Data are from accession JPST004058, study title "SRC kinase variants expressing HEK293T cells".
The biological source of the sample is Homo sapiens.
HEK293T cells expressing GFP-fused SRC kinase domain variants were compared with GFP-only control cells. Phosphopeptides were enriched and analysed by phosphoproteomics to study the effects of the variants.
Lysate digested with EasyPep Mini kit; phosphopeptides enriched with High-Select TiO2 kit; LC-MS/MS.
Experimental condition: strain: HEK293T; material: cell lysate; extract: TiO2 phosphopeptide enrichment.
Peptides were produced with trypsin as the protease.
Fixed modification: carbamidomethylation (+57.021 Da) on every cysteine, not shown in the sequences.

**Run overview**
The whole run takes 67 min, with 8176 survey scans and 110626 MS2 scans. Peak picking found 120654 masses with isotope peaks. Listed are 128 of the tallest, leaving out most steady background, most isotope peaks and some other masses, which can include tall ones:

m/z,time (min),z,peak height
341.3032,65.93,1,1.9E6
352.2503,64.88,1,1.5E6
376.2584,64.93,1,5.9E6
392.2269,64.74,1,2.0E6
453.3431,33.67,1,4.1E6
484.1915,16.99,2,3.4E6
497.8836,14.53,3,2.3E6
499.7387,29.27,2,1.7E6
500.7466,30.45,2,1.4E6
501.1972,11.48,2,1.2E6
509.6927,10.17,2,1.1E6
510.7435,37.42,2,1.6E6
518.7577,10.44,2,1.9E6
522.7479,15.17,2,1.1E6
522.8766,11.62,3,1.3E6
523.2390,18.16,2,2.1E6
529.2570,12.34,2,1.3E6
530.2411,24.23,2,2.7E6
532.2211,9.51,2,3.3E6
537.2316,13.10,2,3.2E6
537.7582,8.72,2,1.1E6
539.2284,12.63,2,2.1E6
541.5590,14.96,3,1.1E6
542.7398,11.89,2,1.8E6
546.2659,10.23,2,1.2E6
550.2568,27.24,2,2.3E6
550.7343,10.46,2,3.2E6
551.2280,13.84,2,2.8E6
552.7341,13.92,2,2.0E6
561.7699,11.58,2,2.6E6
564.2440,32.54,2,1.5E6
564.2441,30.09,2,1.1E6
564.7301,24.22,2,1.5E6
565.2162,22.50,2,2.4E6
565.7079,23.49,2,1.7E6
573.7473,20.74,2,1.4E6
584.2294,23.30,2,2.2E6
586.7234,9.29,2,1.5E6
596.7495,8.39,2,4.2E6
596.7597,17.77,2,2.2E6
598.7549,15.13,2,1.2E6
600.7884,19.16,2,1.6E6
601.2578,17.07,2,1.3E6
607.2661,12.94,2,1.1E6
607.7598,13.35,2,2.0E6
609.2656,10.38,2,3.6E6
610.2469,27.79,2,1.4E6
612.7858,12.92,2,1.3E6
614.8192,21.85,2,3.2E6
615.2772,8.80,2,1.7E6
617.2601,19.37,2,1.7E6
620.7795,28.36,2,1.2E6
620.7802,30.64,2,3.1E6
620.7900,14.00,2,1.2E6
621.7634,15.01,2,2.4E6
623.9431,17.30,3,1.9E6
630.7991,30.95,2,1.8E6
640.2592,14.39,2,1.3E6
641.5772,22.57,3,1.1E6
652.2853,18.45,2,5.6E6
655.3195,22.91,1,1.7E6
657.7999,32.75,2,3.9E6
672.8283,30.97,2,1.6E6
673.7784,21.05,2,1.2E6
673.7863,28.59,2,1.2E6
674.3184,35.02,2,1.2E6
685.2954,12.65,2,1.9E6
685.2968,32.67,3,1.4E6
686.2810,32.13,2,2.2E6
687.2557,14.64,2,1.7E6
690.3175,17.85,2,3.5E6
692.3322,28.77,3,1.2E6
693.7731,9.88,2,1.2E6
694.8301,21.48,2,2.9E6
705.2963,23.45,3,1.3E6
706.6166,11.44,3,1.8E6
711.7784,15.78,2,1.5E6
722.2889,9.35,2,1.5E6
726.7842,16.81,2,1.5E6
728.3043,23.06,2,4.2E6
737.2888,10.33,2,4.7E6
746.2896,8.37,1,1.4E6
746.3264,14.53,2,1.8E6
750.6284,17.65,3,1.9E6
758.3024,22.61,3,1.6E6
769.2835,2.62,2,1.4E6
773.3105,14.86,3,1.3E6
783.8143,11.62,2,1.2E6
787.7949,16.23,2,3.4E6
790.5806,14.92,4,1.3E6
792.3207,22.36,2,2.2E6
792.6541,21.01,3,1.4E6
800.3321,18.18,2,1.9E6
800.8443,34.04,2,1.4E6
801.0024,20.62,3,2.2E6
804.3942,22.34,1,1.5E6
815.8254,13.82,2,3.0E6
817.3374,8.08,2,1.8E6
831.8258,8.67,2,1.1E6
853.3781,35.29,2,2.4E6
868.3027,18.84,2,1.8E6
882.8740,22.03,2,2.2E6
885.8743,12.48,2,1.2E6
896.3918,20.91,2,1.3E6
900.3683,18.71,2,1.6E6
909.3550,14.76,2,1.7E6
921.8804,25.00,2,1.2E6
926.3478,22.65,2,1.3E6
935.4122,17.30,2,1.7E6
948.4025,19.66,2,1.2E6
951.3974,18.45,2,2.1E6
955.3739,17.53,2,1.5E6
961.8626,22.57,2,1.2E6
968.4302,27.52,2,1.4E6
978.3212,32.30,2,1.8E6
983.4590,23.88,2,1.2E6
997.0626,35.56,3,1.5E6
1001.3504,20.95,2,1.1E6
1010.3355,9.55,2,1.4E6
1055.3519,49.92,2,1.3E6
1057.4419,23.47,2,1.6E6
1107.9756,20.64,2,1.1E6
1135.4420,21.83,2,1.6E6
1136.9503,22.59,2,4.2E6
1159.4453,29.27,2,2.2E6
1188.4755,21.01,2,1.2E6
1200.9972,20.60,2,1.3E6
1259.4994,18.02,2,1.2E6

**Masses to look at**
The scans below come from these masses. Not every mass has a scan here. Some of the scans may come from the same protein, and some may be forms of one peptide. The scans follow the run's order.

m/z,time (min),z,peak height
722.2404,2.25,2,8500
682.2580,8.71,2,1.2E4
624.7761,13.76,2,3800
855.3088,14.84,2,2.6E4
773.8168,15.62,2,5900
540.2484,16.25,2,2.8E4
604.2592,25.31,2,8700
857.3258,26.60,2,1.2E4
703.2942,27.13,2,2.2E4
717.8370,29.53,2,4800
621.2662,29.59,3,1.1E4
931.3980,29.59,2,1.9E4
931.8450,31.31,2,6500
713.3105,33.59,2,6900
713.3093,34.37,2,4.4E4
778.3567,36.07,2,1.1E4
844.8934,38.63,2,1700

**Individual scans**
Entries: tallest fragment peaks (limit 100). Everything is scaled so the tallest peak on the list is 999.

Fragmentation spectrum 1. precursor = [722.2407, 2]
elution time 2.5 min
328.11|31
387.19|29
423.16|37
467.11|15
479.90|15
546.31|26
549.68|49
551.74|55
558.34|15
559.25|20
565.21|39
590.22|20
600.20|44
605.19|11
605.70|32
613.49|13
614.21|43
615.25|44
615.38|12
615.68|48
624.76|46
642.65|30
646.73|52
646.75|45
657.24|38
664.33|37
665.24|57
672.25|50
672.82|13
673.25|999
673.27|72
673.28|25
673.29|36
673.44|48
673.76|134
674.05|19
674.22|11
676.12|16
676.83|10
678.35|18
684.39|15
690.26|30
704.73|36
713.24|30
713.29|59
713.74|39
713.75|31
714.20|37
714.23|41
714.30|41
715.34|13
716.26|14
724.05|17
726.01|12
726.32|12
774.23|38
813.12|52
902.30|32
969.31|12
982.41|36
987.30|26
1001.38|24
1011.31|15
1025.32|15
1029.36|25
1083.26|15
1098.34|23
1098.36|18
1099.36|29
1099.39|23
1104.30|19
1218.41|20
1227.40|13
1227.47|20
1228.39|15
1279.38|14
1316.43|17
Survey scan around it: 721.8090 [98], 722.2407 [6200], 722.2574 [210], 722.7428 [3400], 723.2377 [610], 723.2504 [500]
What each peak is: 1011.31 y7 | 1098.36 y8 +S | 549.68 y8++ | 1227.40 y9 +E | 614.21 y9++ | 657.24 b6 | 987.30 b8 +Y(ph)S | 565.21 y9-H3PO4++ | 605.19 y9-H2O++ | 328.11 b3-H2O | 969.31 b8-H2O | 1279.38 b10-H2O | 600.20 b10-H3PO4++ | 673.25 prec-H3PO4++ | 713.24 prec-H2O++ | 713.74 prec-NH3++
Best candidate: SEESSHY(ph)ST(ph)EK
Estimated confidence: 0.65
Next best: SEESSHY(ph)S(ph)TEK (0.30)

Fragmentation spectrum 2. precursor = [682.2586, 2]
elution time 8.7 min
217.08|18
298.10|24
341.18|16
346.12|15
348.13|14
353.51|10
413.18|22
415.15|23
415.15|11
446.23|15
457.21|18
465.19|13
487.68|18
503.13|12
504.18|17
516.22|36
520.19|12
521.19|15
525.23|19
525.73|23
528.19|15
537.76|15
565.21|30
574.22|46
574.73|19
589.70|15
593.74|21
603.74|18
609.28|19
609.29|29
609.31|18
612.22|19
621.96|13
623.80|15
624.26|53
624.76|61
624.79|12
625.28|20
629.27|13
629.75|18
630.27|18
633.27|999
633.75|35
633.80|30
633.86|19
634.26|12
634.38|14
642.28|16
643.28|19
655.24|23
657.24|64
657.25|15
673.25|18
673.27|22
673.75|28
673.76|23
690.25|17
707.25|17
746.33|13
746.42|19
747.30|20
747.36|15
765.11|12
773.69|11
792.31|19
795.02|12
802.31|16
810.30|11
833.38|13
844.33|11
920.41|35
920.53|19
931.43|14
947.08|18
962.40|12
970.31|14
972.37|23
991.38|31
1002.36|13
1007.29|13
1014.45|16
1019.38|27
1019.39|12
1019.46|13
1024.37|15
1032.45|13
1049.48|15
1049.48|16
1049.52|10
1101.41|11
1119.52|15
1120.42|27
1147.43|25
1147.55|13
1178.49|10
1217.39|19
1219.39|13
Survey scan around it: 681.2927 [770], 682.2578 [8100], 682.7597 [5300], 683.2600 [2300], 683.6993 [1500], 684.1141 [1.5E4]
What each peak is: 707.25 y5 | 844.33 y6 +H | 1147.43 y9 +ESS | 574.22 y9++ | 346.12 b3 +SEE | 520.19 b5 +SS | 657.25 b6 +H | 1217.39 b10 | 446.23 y4-H3PO4 | 609.29 y5-H3PO4 | 833.38 y7-H3PO4 | 920.41 y8-H3PO4 | 525.23 y9-H3PO4++ | 565.21 y9-H2O++ | 1178.49 y10-H3PO4 | 415.15 b4-H2O | 802.31 b7-H2O | 633.27 prec-H3PO4++ | 673.25 prec-H2O++ | 673.75 prec-NH3++ | 525.73 y9-H3PO4++ iso1
Best candidate: SEESSHYS(ph)TEK
Estimated confidence: 0.75
Next best: SEESSHYST(ph)EK (0.25)

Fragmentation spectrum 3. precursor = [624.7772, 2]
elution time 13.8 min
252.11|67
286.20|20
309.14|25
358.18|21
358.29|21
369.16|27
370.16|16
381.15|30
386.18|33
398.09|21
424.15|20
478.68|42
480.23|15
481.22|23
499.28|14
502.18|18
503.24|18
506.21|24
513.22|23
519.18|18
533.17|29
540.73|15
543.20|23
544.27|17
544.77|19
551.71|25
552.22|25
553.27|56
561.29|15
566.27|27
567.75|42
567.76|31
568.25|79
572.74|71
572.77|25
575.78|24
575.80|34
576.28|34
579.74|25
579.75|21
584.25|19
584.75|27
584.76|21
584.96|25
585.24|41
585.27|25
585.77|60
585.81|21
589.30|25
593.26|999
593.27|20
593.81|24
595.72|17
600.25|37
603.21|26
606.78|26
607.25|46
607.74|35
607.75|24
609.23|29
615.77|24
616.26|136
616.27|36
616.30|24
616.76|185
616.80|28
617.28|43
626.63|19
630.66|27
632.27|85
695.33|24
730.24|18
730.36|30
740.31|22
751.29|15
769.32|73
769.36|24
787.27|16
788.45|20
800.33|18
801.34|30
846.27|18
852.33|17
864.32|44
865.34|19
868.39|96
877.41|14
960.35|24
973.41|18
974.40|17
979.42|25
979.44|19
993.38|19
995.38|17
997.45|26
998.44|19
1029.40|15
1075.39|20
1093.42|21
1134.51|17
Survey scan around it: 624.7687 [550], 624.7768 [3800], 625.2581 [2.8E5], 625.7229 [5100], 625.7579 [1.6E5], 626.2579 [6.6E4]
What each peak is: 519.18 y3 +Y(ph)EK | 632.27 y4 +I | 769.32 y5 +H | 868.39 y6 +V | 997.45 y7 +E | 1134.51 y8 +H | 567.75 y8++ | 252.11 b2 +NH | 381.15 b3 +E | 480.23 b4 +V | 617.28 b5 +H | 309.14 b5++ | 730.36 b6 +I | 973.41 b7 +Y(ph) | 551.71 b8++ +E | 979.42 y7-H2O | 600.25 b5-NH3 | 478.68 b7-NH3++ | 543.20 b8-NH3++ | 575.78 prec-H3PO4++ | 615.77 prec-H2O++ | 616.26 prec-NH3++ | 503.24 int. HEVH | 552.22 b8++ iso1 | 576.28 prec-H3PO4++ iso1 | 616.27 prec-H2O++ iso1 | 616.76 prec-NH3++ iso1
Best candidate: NHEVHIY(ph)EK
Estimated confidence: 0.99

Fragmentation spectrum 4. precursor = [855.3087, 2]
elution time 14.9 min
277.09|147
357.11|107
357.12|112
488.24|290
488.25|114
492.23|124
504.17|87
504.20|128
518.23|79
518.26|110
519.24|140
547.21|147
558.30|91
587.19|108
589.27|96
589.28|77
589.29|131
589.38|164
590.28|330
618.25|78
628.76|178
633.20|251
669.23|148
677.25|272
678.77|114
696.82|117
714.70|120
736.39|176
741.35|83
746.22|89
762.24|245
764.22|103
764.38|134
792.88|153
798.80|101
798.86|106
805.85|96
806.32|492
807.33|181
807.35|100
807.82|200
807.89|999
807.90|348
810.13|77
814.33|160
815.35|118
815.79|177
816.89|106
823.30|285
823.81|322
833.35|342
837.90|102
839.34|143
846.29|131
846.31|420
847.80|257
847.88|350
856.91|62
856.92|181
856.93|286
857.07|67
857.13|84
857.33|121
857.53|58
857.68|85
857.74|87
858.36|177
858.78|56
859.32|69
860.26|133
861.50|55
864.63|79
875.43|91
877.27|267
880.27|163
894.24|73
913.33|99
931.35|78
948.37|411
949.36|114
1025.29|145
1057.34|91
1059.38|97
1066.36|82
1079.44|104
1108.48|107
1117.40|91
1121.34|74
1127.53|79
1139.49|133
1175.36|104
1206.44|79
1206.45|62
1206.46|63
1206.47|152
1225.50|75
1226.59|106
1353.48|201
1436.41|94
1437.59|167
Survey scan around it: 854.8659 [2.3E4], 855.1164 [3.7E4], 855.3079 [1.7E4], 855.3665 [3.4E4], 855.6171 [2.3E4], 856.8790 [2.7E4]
What each peak is: 518.23 y3 +Y(ph)KK | 589.27 y4 +A | 833.35 y6 +ED | 948.37 y7 +D | 1206.46 y9 +EE | 1353.48 y10 +M(ox) | 677.25 y10++ | 357.12 b2 +Y(ph)L | 504.17 b3 +M(ox) | 633.20 b4 +E | 762.24 b5 +E | 877.27 b6 +D | 1121.34 b8 +ED | 815.35 y6-H2O | 931.35 y7-NH3 | 1057.34 b8-CH4SO | 806.32 prec-H3PO4++ | 823.30 prec-CH4SO++ | 846.31 prec-H2O++ | 823.81 prec-CH4SO++ iso1
Best candidate: Y(ph)LM(ox)EEDEDAY(ph)KK
Estimated confidence: 0.99

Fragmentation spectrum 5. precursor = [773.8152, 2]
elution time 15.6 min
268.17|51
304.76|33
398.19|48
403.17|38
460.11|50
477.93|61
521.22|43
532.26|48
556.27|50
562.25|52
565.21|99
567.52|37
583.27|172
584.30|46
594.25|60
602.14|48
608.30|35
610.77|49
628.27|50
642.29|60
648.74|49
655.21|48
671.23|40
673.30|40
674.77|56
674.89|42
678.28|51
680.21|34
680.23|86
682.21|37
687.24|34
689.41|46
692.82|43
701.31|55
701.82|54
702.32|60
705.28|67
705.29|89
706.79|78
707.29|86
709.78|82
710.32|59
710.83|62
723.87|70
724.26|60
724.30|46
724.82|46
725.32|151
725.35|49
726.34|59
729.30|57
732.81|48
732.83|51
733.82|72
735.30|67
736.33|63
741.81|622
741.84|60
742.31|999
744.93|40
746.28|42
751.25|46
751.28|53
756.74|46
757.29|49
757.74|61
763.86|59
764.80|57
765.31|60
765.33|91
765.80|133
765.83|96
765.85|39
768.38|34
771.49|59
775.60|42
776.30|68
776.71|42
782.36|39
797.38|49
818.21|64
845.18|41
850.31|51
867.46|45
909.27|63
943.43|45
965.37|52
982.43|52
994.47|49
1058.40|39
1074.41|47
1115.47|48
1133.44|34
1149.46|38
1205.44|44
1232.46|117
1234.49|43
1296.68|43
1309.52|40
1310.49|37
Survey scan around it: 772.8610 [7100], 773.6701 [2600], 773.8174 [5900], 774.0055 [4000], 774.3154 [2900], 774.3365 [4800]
What each peak is: 680.21 y4 | 751.25 y5 +A | 850.31 y6 +V | 1149.46 y9 +GQN | 648.74 y10++ +M(ox) | 705.28 y11++ +I | 398.19 b3 +HIM(ox) | 583.27 b5 +GQ | 982.43 b9 | 1074.41 y8-H2O | 724.82 prec-H3PO4++ | 741.81 prec-CH4SO++ | 764.80 prec-H2O++ | 765.31 prec-NH3++ | 742.31 prec-CH4SO++ iso1
Best candidate: HIM(ox)GQNVADY(ph)M(ox)R
Estimated confidence: 0.90

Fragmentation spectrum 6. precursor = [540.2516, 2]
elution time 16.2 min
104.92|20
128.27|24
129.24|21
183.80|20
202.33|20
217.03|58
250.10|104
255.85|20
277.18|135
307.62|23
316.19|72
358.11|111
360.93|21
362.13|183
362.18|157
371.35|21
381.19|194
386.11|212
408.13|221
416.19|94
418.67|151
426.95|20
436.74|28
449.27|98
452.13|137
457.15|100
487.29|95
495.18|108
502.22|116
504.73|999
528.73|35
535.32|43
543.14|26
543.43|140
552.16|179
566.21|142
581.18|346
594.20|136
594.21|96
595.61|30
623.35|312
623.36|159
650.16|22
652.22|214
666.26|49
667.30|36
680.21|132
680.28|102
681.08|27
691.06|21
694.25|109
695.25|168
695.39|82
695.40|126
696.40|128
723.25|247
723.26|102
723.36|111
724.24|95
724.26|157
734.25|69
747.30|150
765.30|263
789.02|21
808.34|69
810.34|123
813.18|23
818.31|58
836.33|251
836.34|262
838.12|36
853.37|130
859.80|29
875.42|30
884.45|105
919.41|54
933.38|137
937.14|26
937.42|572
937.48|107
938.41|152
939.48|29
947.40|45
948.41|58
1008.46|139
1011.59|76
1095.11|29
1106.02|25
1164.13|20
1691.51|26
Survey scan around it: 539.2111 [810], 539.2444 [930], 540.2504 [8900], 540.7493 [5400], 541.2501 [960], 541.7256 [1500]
What each peak is: 623.35 y5 | 937.42 y7 +Y(ph)A | 1008.46 y8 +A | 504.73 y8++ | 386.11 b3 +AAY(ph) | 457.15 b4 +A | 594.20 b5 +H | 723.25 b6 +E | 362.13 b6++ | 836.33 b7 +L | 418.67 b7++ | 933.38 b8 +P | 919.41 y7-H2O | 818.31 b7-H2O | 358.11 a3 | 566.21 a5 | 695.25 a6 | 808.34 a7 | 452.13 int. Y(ph)AH | 581.18 int. Y(ph)AHE
Best candidate: AAY(ph)AHELPK
Estimated confidence: 0.99

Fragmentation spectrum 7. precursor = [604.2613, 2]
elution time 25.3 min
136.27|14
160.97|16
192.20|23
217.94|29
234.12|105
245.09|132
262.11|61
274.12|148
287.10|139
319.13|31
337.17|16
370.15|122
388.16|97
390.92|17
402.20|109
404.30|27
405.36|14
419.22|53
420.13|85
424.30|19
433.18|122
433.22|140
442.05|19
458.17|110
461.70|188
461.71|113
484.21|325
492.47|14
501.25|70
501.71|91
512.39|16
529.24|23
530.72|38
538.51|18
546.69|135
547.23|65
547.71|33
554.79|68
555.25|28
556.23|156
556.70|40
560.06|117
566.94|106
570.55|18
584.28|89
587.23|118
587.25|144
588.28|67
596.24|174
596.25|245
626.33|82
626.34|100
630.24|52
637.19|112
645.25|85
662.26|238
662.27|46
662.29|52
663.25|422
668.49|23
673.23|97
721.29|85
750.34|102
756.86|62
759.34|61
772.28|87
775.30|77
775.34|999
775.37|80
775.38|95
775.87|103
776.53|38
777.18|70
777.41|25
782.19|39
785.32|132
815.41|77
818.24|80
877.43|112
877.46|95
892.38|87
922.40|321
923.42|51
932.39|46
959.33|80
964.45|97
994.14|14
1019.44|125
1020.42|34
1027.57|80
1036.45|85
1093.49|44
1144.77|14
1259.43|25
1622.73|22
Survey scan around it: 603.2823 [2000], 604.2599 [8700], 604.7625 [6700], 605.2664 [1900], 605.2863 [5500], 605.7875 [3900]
What each peak is: 419.22 y4 | 662.26 y5 +Y(ph) | 775.34 y6 +L | 922.40 y7 +F | 461.71 y7++ | 1036.45 y8 +N | 433.18 b4 | 402.20 y4-NH3 | 1019.44 y8-NH3 | 529.24 b5-NH3 | 772.28 b6-NH3 | 458.17 int. LY(ph)T
Best candidate: GNNFLY(ph)TNGK
Estimated confidence: 0.99

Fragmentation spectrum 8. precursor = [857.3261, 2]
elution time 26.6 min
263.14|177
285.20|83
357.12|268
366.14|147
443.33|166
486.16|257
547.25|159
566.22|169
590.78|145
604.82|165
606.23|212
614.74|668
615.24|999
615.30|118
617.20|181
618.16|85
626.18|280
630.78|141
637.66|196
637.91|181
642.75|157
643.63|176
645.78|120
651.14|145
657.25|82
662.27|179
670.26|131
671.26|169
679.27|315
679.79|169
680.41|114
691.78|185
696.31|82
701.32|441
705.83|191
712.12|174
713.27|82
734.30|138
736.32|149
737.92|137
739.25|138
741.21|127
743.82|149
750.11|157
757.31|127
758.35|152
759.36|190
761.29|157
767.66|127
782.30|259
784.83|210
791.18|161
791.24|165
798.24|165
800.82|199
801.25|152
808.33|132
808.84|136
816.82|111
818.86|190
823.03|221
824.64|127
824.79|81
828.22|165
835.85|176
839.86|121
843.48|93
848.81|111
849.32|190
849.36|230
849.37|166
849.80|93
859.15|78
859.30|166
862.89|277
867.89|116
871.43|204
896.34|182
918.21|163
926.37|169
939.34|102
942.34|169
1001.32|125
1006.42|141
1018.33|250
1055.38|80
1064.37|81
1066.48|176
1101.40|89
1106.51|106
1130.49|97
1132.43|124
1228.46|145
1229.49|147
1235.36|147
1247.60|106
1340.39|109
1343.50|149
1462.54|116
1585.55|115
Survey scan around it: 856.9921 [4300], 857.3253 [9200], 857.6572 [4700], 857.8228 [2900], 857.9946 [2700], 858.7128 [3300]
What each peak is: 1018.33 y6 | 566.22 y7++ +L | 1228.46 y8 +P | 614.74 y8++ | 679.27 y9++ +E | 357.12 b2 +Y(ph)L | 486.16 b3 +E | 696.31 b5 +PL | 939.34 b6 +Y(ph) | 757.31 y5-H2O | 1001.32 y6-NH3 | 606.23 y8-NH3++ | 670.26 y9-H2O++ | 808.33 prec-H3PO4++ | 848.81 prec-NH3++ | 615.24 y8++ iso1 | 849.32 prec-NH3++ iso1
Best candidate: Y(ph)LEPLY(ph)NDY(ph)RK
Estimated confidence: 0.98

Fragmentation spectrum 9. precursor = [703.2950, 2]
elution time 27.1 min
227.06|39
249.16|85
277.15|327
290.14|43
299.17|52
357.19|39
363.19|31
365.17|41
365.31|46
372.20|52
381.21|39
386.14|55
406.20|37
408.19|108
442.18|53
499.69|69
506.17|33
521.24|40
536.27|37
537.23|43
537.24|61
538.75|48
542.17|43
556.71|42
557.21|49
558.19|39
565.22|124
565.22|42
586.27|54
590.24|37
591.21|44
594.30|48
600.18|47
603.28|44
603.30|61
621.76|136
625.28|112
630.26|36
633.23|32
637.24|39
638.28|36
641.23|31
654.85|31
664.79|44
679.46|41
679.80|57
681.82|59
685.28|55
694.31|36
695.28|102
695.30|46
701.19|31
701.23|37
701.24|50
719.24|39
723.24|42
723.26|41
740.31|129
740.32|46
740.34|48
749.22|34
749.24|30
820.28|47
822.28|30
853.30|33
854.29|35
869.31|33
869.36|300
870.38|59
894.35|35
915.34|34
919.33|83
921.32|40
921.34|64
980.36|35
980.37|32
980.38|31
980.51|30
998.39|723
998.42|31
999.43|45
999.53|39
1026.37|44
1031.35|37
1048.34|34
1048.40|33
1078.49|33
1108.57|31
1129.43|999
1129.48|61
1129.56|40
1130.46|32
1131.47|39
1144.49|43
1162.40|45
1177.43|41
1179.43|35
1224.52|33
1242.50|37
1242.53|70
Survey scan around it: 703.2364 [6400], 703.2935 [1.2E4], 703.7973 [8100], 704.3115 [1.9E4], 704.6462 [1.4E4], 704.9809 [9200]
What each peak is: 381.21 y3 +AYK | 625.28 y5 +ED | 740.31 y6 +D | 869.36 y7 +E | 998.39 y8 +E | 499.69 y8++ | 1129.43 y9 +M | 565.22 y9++ | 1242.53 y10 +L | 621.76 y10++ | 277.15 b2 +YL | 408.19 b3 +M | 537.24 b4 +E | 980.38 y8-H2O | 556.71 y9-NH3++ | 1224.52 y10-H2O | 249.16 a2
Best candidate: YLMEEDEDAYK
Estimated confidence: 0.99

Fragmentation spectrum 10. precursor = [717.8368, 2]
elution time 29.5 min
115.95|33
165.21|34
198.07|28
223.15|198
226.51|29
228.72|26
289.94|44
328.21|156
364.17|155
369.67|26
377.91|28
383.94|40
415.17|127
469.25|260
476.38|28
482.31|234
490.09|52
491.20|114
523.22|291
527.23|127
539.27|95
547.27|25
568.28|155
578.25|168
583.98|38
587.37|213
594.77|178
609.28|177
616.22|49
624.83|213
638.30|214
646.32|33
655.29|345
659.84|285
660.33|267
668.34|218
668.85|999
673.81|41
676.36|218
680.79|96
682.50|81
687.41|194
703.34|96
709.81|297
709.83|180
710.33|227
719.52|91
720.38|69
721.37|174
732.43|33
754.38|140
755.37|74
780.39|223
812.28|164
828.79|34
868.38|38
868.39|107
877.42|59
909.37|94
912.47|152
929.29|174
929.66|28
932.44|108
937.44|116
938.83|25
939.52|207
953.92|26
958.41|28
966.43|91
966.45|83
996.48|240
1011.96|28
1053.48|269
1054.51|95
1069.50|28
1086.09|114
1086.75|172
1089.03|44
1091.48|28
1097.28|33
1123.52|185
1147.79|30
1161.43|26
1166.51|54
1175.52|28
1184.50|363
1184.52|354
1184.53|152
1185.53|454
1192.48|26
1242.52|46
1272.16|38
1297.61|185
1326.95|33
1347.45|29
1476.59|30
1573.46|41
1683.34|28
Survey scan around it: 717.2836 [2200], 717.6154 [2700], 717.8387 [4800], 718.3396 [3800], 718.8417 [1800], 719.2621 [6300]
What each peak is: 655.29 y5 | 868.39 y7 +NV | 1053.48 y9 +GQ | 1184.52 y10 +M | 1297.61 y11 +I | 780.39 b7 | 966.45 b9 +AD | 1166.51 y10-H2O | 1185.53 y10 iso1
Best candidate: HIMGQNVADYMR
Estimated confidence: 0.99

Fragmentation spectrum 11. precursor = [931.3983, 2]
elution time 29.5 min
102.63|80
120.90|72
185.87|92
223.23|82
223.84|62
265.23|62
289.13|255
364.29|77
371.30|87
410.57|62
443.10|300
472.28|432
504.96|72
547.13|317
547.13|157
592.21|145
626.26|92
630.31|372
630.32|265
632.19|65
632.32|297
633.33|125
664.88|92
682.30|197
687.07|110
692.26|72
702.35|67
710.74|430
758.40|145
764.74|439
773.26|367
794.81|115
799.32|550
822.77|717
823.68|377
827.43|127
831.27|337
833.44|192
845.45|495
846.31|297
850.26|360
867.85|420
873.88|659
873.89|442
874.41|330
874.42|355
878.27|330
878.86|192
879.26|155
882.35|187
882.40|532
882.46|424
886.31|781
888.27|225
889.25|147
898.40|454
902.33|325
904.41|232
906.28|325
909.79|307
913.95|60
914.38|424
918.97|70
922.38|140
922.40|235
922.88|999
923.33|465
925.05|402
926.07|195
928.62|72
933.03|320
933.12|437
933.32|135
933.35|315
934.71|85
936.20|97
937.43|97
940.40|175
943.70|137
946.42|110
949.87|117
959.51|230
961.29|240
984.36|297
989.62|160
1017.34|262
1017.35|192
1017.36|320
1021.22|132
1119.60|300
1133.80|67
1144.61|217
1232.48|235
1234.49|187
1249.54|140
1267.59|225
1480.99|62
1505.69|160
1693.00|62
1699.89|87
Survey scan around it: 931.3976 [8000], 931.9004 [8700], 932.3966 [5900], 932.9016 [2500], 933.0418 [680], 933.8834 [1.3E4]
What each peak is: 630.31 y5 | 758.40 y6 +K | 845.45 y7 +S | 1144.61 y9 +WI | 873.89 y14++ | 547.13 b4 | 1017.36 b8 | 1232.48 b10 +SK | 827.43 y7-H2O | 882.40 prec-H3PO4++ | 922.38 prec-H2O++ | 922.88 prec-NH3++
Best candidate: DMGY(ph)GNWISKPQEEK
Estimated confidence: 0.90

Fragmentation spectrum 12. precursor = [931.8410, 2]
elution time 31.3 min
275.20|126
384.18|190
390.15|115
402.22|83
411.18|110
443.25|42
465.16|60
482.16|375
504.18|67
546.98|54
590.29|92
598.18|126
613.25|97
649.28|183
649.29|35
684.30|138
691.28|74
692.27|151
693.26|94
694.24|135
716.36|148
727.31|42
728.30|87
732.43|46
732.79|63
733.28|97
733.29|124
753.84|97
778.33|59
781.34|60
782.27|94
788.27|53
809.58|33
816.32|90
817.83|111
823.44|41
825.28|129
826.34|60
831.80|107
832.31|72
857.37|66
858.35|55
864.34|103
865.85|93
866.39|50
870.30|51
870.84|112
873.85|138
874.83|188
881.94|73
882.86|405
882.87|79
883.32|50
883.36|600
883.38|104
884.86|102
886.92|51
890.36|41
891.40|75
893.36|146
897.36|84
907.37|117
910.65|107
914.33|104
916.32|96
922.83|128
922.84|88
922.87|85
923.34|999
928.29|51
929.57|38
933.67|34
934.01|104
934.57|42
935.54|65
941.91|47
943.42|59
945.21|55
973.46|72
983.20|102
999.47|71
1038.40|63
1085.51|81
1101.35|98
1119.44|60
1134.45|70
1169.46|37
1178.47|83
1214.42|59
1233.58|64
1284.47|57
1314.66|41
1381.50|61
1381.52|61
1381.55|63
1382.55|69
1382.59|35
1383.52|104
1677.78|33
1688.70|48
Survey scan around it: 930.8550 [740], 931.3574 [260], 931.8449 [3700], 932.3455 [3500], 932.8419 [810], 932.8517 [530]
What each peak is: 275.20 y2 +KK | 649.28 y4 +MY(ph) | 778.33 y5 +E | 907.37 y6 +E | 1038.40 y7 +M | 1169.46 y8 +M | 1284.47 y9 +D | 1381.52 y10 +P | 691.28 y10++ | 874.83 y13++ +SVT(ph) | 482.16 b4 | 694.24 b6 +PD | 825.28 b7 +M | 1214.42 b10 +MEE | 732.79 y11-H3PO4++ | 384.18 b4-H3PO4 | 727.31 b7-H3PO4 | 858.35 b8-H3PO4 | 882.86 prec-H3PO4++ | 922.84 prec-H2O++ | 923.34 prec-NH3++ | 883.36 prec-H3PO4++ iso1
Best candidate: NSVT(ph)PDMMEEMY(ph)KK
Estimated confidence: 0.95
Next best: NS(ph)VTPDMMEEMY(ph)KK (0.05)

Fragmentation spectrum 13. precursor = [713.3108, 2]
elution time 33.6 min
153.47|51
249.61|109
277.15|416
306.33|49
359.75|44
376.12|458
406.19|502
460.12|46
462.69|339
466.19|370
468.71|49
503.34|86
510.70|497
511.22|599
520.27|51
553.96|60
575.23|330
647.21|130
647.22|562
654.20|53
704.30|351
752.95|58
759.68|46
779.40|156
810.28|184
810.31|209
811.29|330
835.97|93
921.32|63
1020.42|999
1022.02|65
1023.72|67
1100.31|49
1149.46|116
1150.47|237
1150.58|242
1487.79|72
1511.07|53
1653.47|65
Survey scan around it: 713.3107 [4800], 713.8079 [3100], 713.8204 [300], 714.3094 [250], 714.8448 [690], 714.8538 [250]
What each peak is: 647.22 y4 | 810.28 y5 +Y | 1020.42 y7 +PL | 510.70 y7++ | 1149.46 y8 +E | 575.23 y8++ | 277.15 b2 +YL | 406.19 b3 +E | 779.40 b6 +PLY | 704.30 prec-H2O++
Best candidate: YLEPLYNDY(ph)R
Estimated confidence: 0.90

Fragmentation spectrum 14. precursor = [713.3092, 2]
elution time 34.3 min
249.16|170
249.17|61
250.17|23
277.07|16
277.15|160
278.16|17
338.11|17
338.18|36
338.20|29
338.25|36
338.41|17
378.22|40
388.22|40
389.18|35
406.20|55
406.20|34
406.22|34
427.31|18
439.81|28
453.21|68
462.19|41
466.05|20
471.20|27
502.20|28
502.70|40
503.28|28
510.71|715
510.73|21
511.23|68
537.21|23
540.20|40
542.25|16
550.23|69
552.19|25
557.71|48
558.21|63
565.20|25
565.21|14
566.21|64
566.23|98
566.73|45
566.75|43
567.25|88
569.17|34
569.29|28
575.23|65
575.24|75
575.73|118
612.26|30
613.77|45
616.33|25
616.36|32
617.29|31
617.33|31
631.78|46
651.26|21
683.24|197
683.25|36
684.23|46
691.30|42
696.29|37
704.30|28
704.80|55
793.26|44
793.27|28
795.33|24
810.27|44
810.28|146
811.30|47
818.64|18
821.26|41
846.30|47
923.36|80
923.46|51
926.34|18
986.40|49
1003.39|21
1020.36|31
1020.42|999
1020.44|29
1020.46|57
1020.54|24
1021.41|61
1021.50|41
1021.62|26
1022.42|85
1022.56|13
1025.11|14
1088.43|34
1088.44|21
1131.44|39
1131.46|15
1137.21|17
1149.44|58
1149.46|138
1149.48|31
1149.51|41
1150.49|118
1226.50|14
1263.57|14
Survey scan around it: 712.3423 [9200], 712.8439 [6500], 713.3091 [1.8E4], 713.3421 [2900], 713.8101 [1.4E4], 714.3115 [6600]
Same precursor as scan 13. A modification may sit on another residue here, which would move the fragments between the two sites. Shared peaks include scan 13's b2, b3, y5, y7, y7++, y8 and y8++.
What each peak is: 338.18 y2 +YR | 453.21 y3 +D | 567.25 y4 +N | 810.28 y5 +Y(ph) | 923.36 y6 +L | 462.19 y6++ | 1020.42 y7 +P | 510.71 y7++ | 1149.46 y8 +E | 575.24 y8++ | 631.78 y9++ +L | 277.15 b2 +YL | 406.20 b3 +E | 616.33 b5 +PL | 1088.43 b8 +Y(ph)ND | 550.23 y4-NH3 | 793.26 y5-NH3 | 1003.39 y7-NH3 | 502.20 y7-NH3++ | 1131.44 y8-H2O | 566.23 y8-H2O++ | 566.73 y8-NH3++ | 249.16 a2 | 704.30 prec-H2O++ | 704.80 prec-NH3++ | 683.24 int. PLY(ph)ND | 846.30 int. PLY(ph)NDY
Best candidate: YLEPLY(ph)NDYR
Estimated confidence: 0.99

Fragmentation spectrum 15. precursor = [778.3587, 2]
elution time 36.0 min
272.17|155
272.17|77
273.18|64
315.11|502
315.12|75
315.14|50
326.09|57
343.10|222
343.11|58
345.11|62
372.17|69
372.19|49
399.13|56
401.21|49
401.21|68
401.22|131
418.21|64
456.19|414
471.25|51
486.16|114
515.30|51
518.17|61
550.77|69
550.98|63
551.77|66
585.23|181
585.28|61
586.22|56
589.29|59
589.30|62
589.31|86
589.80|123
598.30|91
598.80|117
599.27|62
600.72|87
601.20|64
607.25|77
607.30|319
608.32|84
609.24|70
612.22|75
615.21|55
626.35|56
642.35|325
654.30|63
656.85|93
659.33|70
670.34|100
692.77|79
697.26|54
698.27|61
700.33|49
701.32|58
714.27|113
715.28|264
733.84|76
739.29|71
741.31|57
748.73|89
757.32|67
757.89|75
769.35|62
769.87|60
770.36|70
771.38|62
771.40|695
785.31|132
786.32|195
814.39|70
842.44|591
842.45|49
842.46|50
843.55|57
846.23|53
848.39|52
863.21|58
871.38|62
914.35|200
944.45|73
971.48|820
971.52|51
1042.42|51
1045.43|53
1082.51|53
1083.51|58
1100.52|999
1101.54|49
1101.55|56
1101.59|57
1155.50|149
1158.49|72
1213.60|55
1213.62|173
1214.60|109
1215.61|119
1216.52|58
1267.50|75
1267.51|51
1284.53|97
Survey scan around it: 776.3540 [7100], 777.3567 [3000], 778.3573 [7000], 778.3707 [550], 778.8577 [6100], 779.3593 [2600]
What each peak is: 272.17 y2 +PR | 401.21 y3 +E | 642.35 y5 +QL | 771.40 y6 +E | 842.44 y7 +A | 971.48 y8 +E | 1100.52 y9 +E | 550.77 y9++ | 1213.60 y10 +L | 607.30 y10++ | 656.85 y11++ +V | 343.10 b2 +Y(ph)V | 456.19 b3 +L | 585.23 b4 +E | 714.27 b5 +E | 785.31 b6 +A | 914.35 b7 +E | 1042.42 b8 +Q | 1155.50 b9 +L | 1284.53 b10 +E | 1082.51 y9-H2O | 1083.51 y9-NH3 | 598.30 y10-H2O++ | 598.80 y10-NH3++ | 1267.51 b10-NH3 | 315.11 a2 | 769.35 prec-H2O++
Best candidate: Y(ph)VLEEAEQLEPR
Estimated confidence: 0.99

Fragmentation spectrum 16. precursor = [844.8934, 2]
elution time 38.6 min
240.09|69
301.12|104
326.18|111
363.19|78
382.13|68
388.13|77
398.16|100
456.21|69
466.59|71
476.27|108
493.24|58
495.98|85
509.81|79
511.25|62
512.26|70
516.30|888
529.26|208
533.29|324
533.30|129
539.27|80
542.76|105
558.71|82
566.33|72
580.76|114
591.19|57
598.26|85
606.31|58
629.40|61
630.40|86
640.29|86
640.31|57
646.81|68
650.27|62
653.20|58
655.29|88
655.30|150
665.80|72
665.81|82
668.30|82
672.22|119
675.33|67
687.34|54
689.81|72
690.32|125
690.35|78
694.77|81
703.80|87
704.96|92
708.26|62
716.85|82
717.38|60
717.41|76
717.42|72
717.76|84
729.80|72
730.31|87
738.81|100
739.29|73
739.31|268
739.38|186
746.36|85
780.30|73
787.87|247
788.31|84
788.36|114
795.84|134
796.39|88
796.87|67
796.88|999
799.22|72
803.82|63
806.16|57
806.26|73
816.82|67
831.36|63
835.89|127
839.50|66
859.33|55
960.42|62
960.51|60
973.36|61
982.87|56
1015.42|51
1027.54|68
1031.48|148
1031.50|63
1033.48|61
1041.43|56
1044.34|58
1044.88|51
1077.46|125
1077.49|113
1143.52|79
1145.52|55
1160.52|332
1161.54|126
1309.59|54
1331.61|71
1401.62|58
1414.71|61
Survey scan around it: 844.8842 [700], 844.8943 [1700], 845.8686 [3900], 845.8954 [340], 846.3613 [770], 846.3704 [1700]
What each peak is: 363.19 y3 +DTK | 476.27 y4 +L | 533.29 y5 +G | 717.41 y7 +AL | 1031.48 y9 +AY(ph) | 1160.52 y10 +E | 580.76 y10++ | 665.81 y12++ +GL | 529.26 b5 | 1143.52 y10-NH3 | 240.09 b2-H2O | 398.16 b4-H2O | 511.25 b5-H2O | 640.29 b6-H2O | 1309.59 b12-NH3 | 835.89 prec-H2O++
Best candidate: EQTGLEAY(ph)ALGLDTK
Estimated confidence: 0.99

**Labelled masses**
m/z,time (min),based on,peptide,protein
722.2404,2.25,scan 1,SEESSHY(ph)ST(ph)EK (site uncertain),ADAR
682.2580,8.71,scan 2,SEESSHYS(ph)TEK (site uncertain),ADAR
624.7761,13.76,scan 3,NHEVHIY(ph)EK,ARPC1B
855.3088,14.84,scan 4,Y(ph)LM(ox)EEDEDAY(ph)KK,RPL5
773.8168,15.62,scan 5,HIM(ox)GQNVADY(ph)M(ox)R,RPL5
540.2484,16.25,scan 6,AAY(ph)AHELPK,RPL5
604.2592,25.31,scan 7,GNNFLY(ph)TNGK,WDR1
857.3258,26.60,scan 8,Y(ph)LEPLY(ph)NDY(ph)RK,PRPF38A
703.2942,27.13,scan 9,YLMEEDEDAYK,RPL5
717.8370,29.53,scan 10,HIMGQNVADYMR,RPL5
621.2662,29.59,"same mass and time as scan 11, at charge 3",DMGY(ph)GNWISKPQEEK,ADAR
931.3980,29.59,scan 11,DMGY(ph)GNWISKPQEEK,ADAR
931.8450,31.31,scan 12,NSVT(ph)PDMMEEMY(ph)KK (site uncertain),RPL5
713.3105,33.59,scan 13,YLEPLYNDY(ph)R,PRPF38A
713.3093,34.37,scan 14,YLEPLY(ph)NDYR,PRPF38A
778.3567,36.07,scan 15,Y(ph)VLEEAEQLEPR,PRPF38A
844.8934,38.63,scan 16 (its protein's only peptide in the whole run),EQTGLEAY(ph)ALGLDTK,LSS (rests on one peptide)

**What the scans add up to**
- Scans 1, 2 and 11: 2 peptides of Double-stranded RNA-specific adenosine deaminase (ADAR, P55265). These scans cover residues 581-591 and 1205-1219 of its 1226 residues.
- Scans 4, 5, 6, 9, 10 and 12: 5 peptides of Large ribosomal subunit protein uL18 (RPL5, P46777). These scans cover residues 77-85, 198-221 and 229-242 of its 297 residues.
- Scans 8, 13, 14 and 15: 3 peptides of Pre-mRNA-splicing factor 38A (PRPF38A, Q8NAV1). These scans cover residues 119-129 and 169-180 of its 312 residues.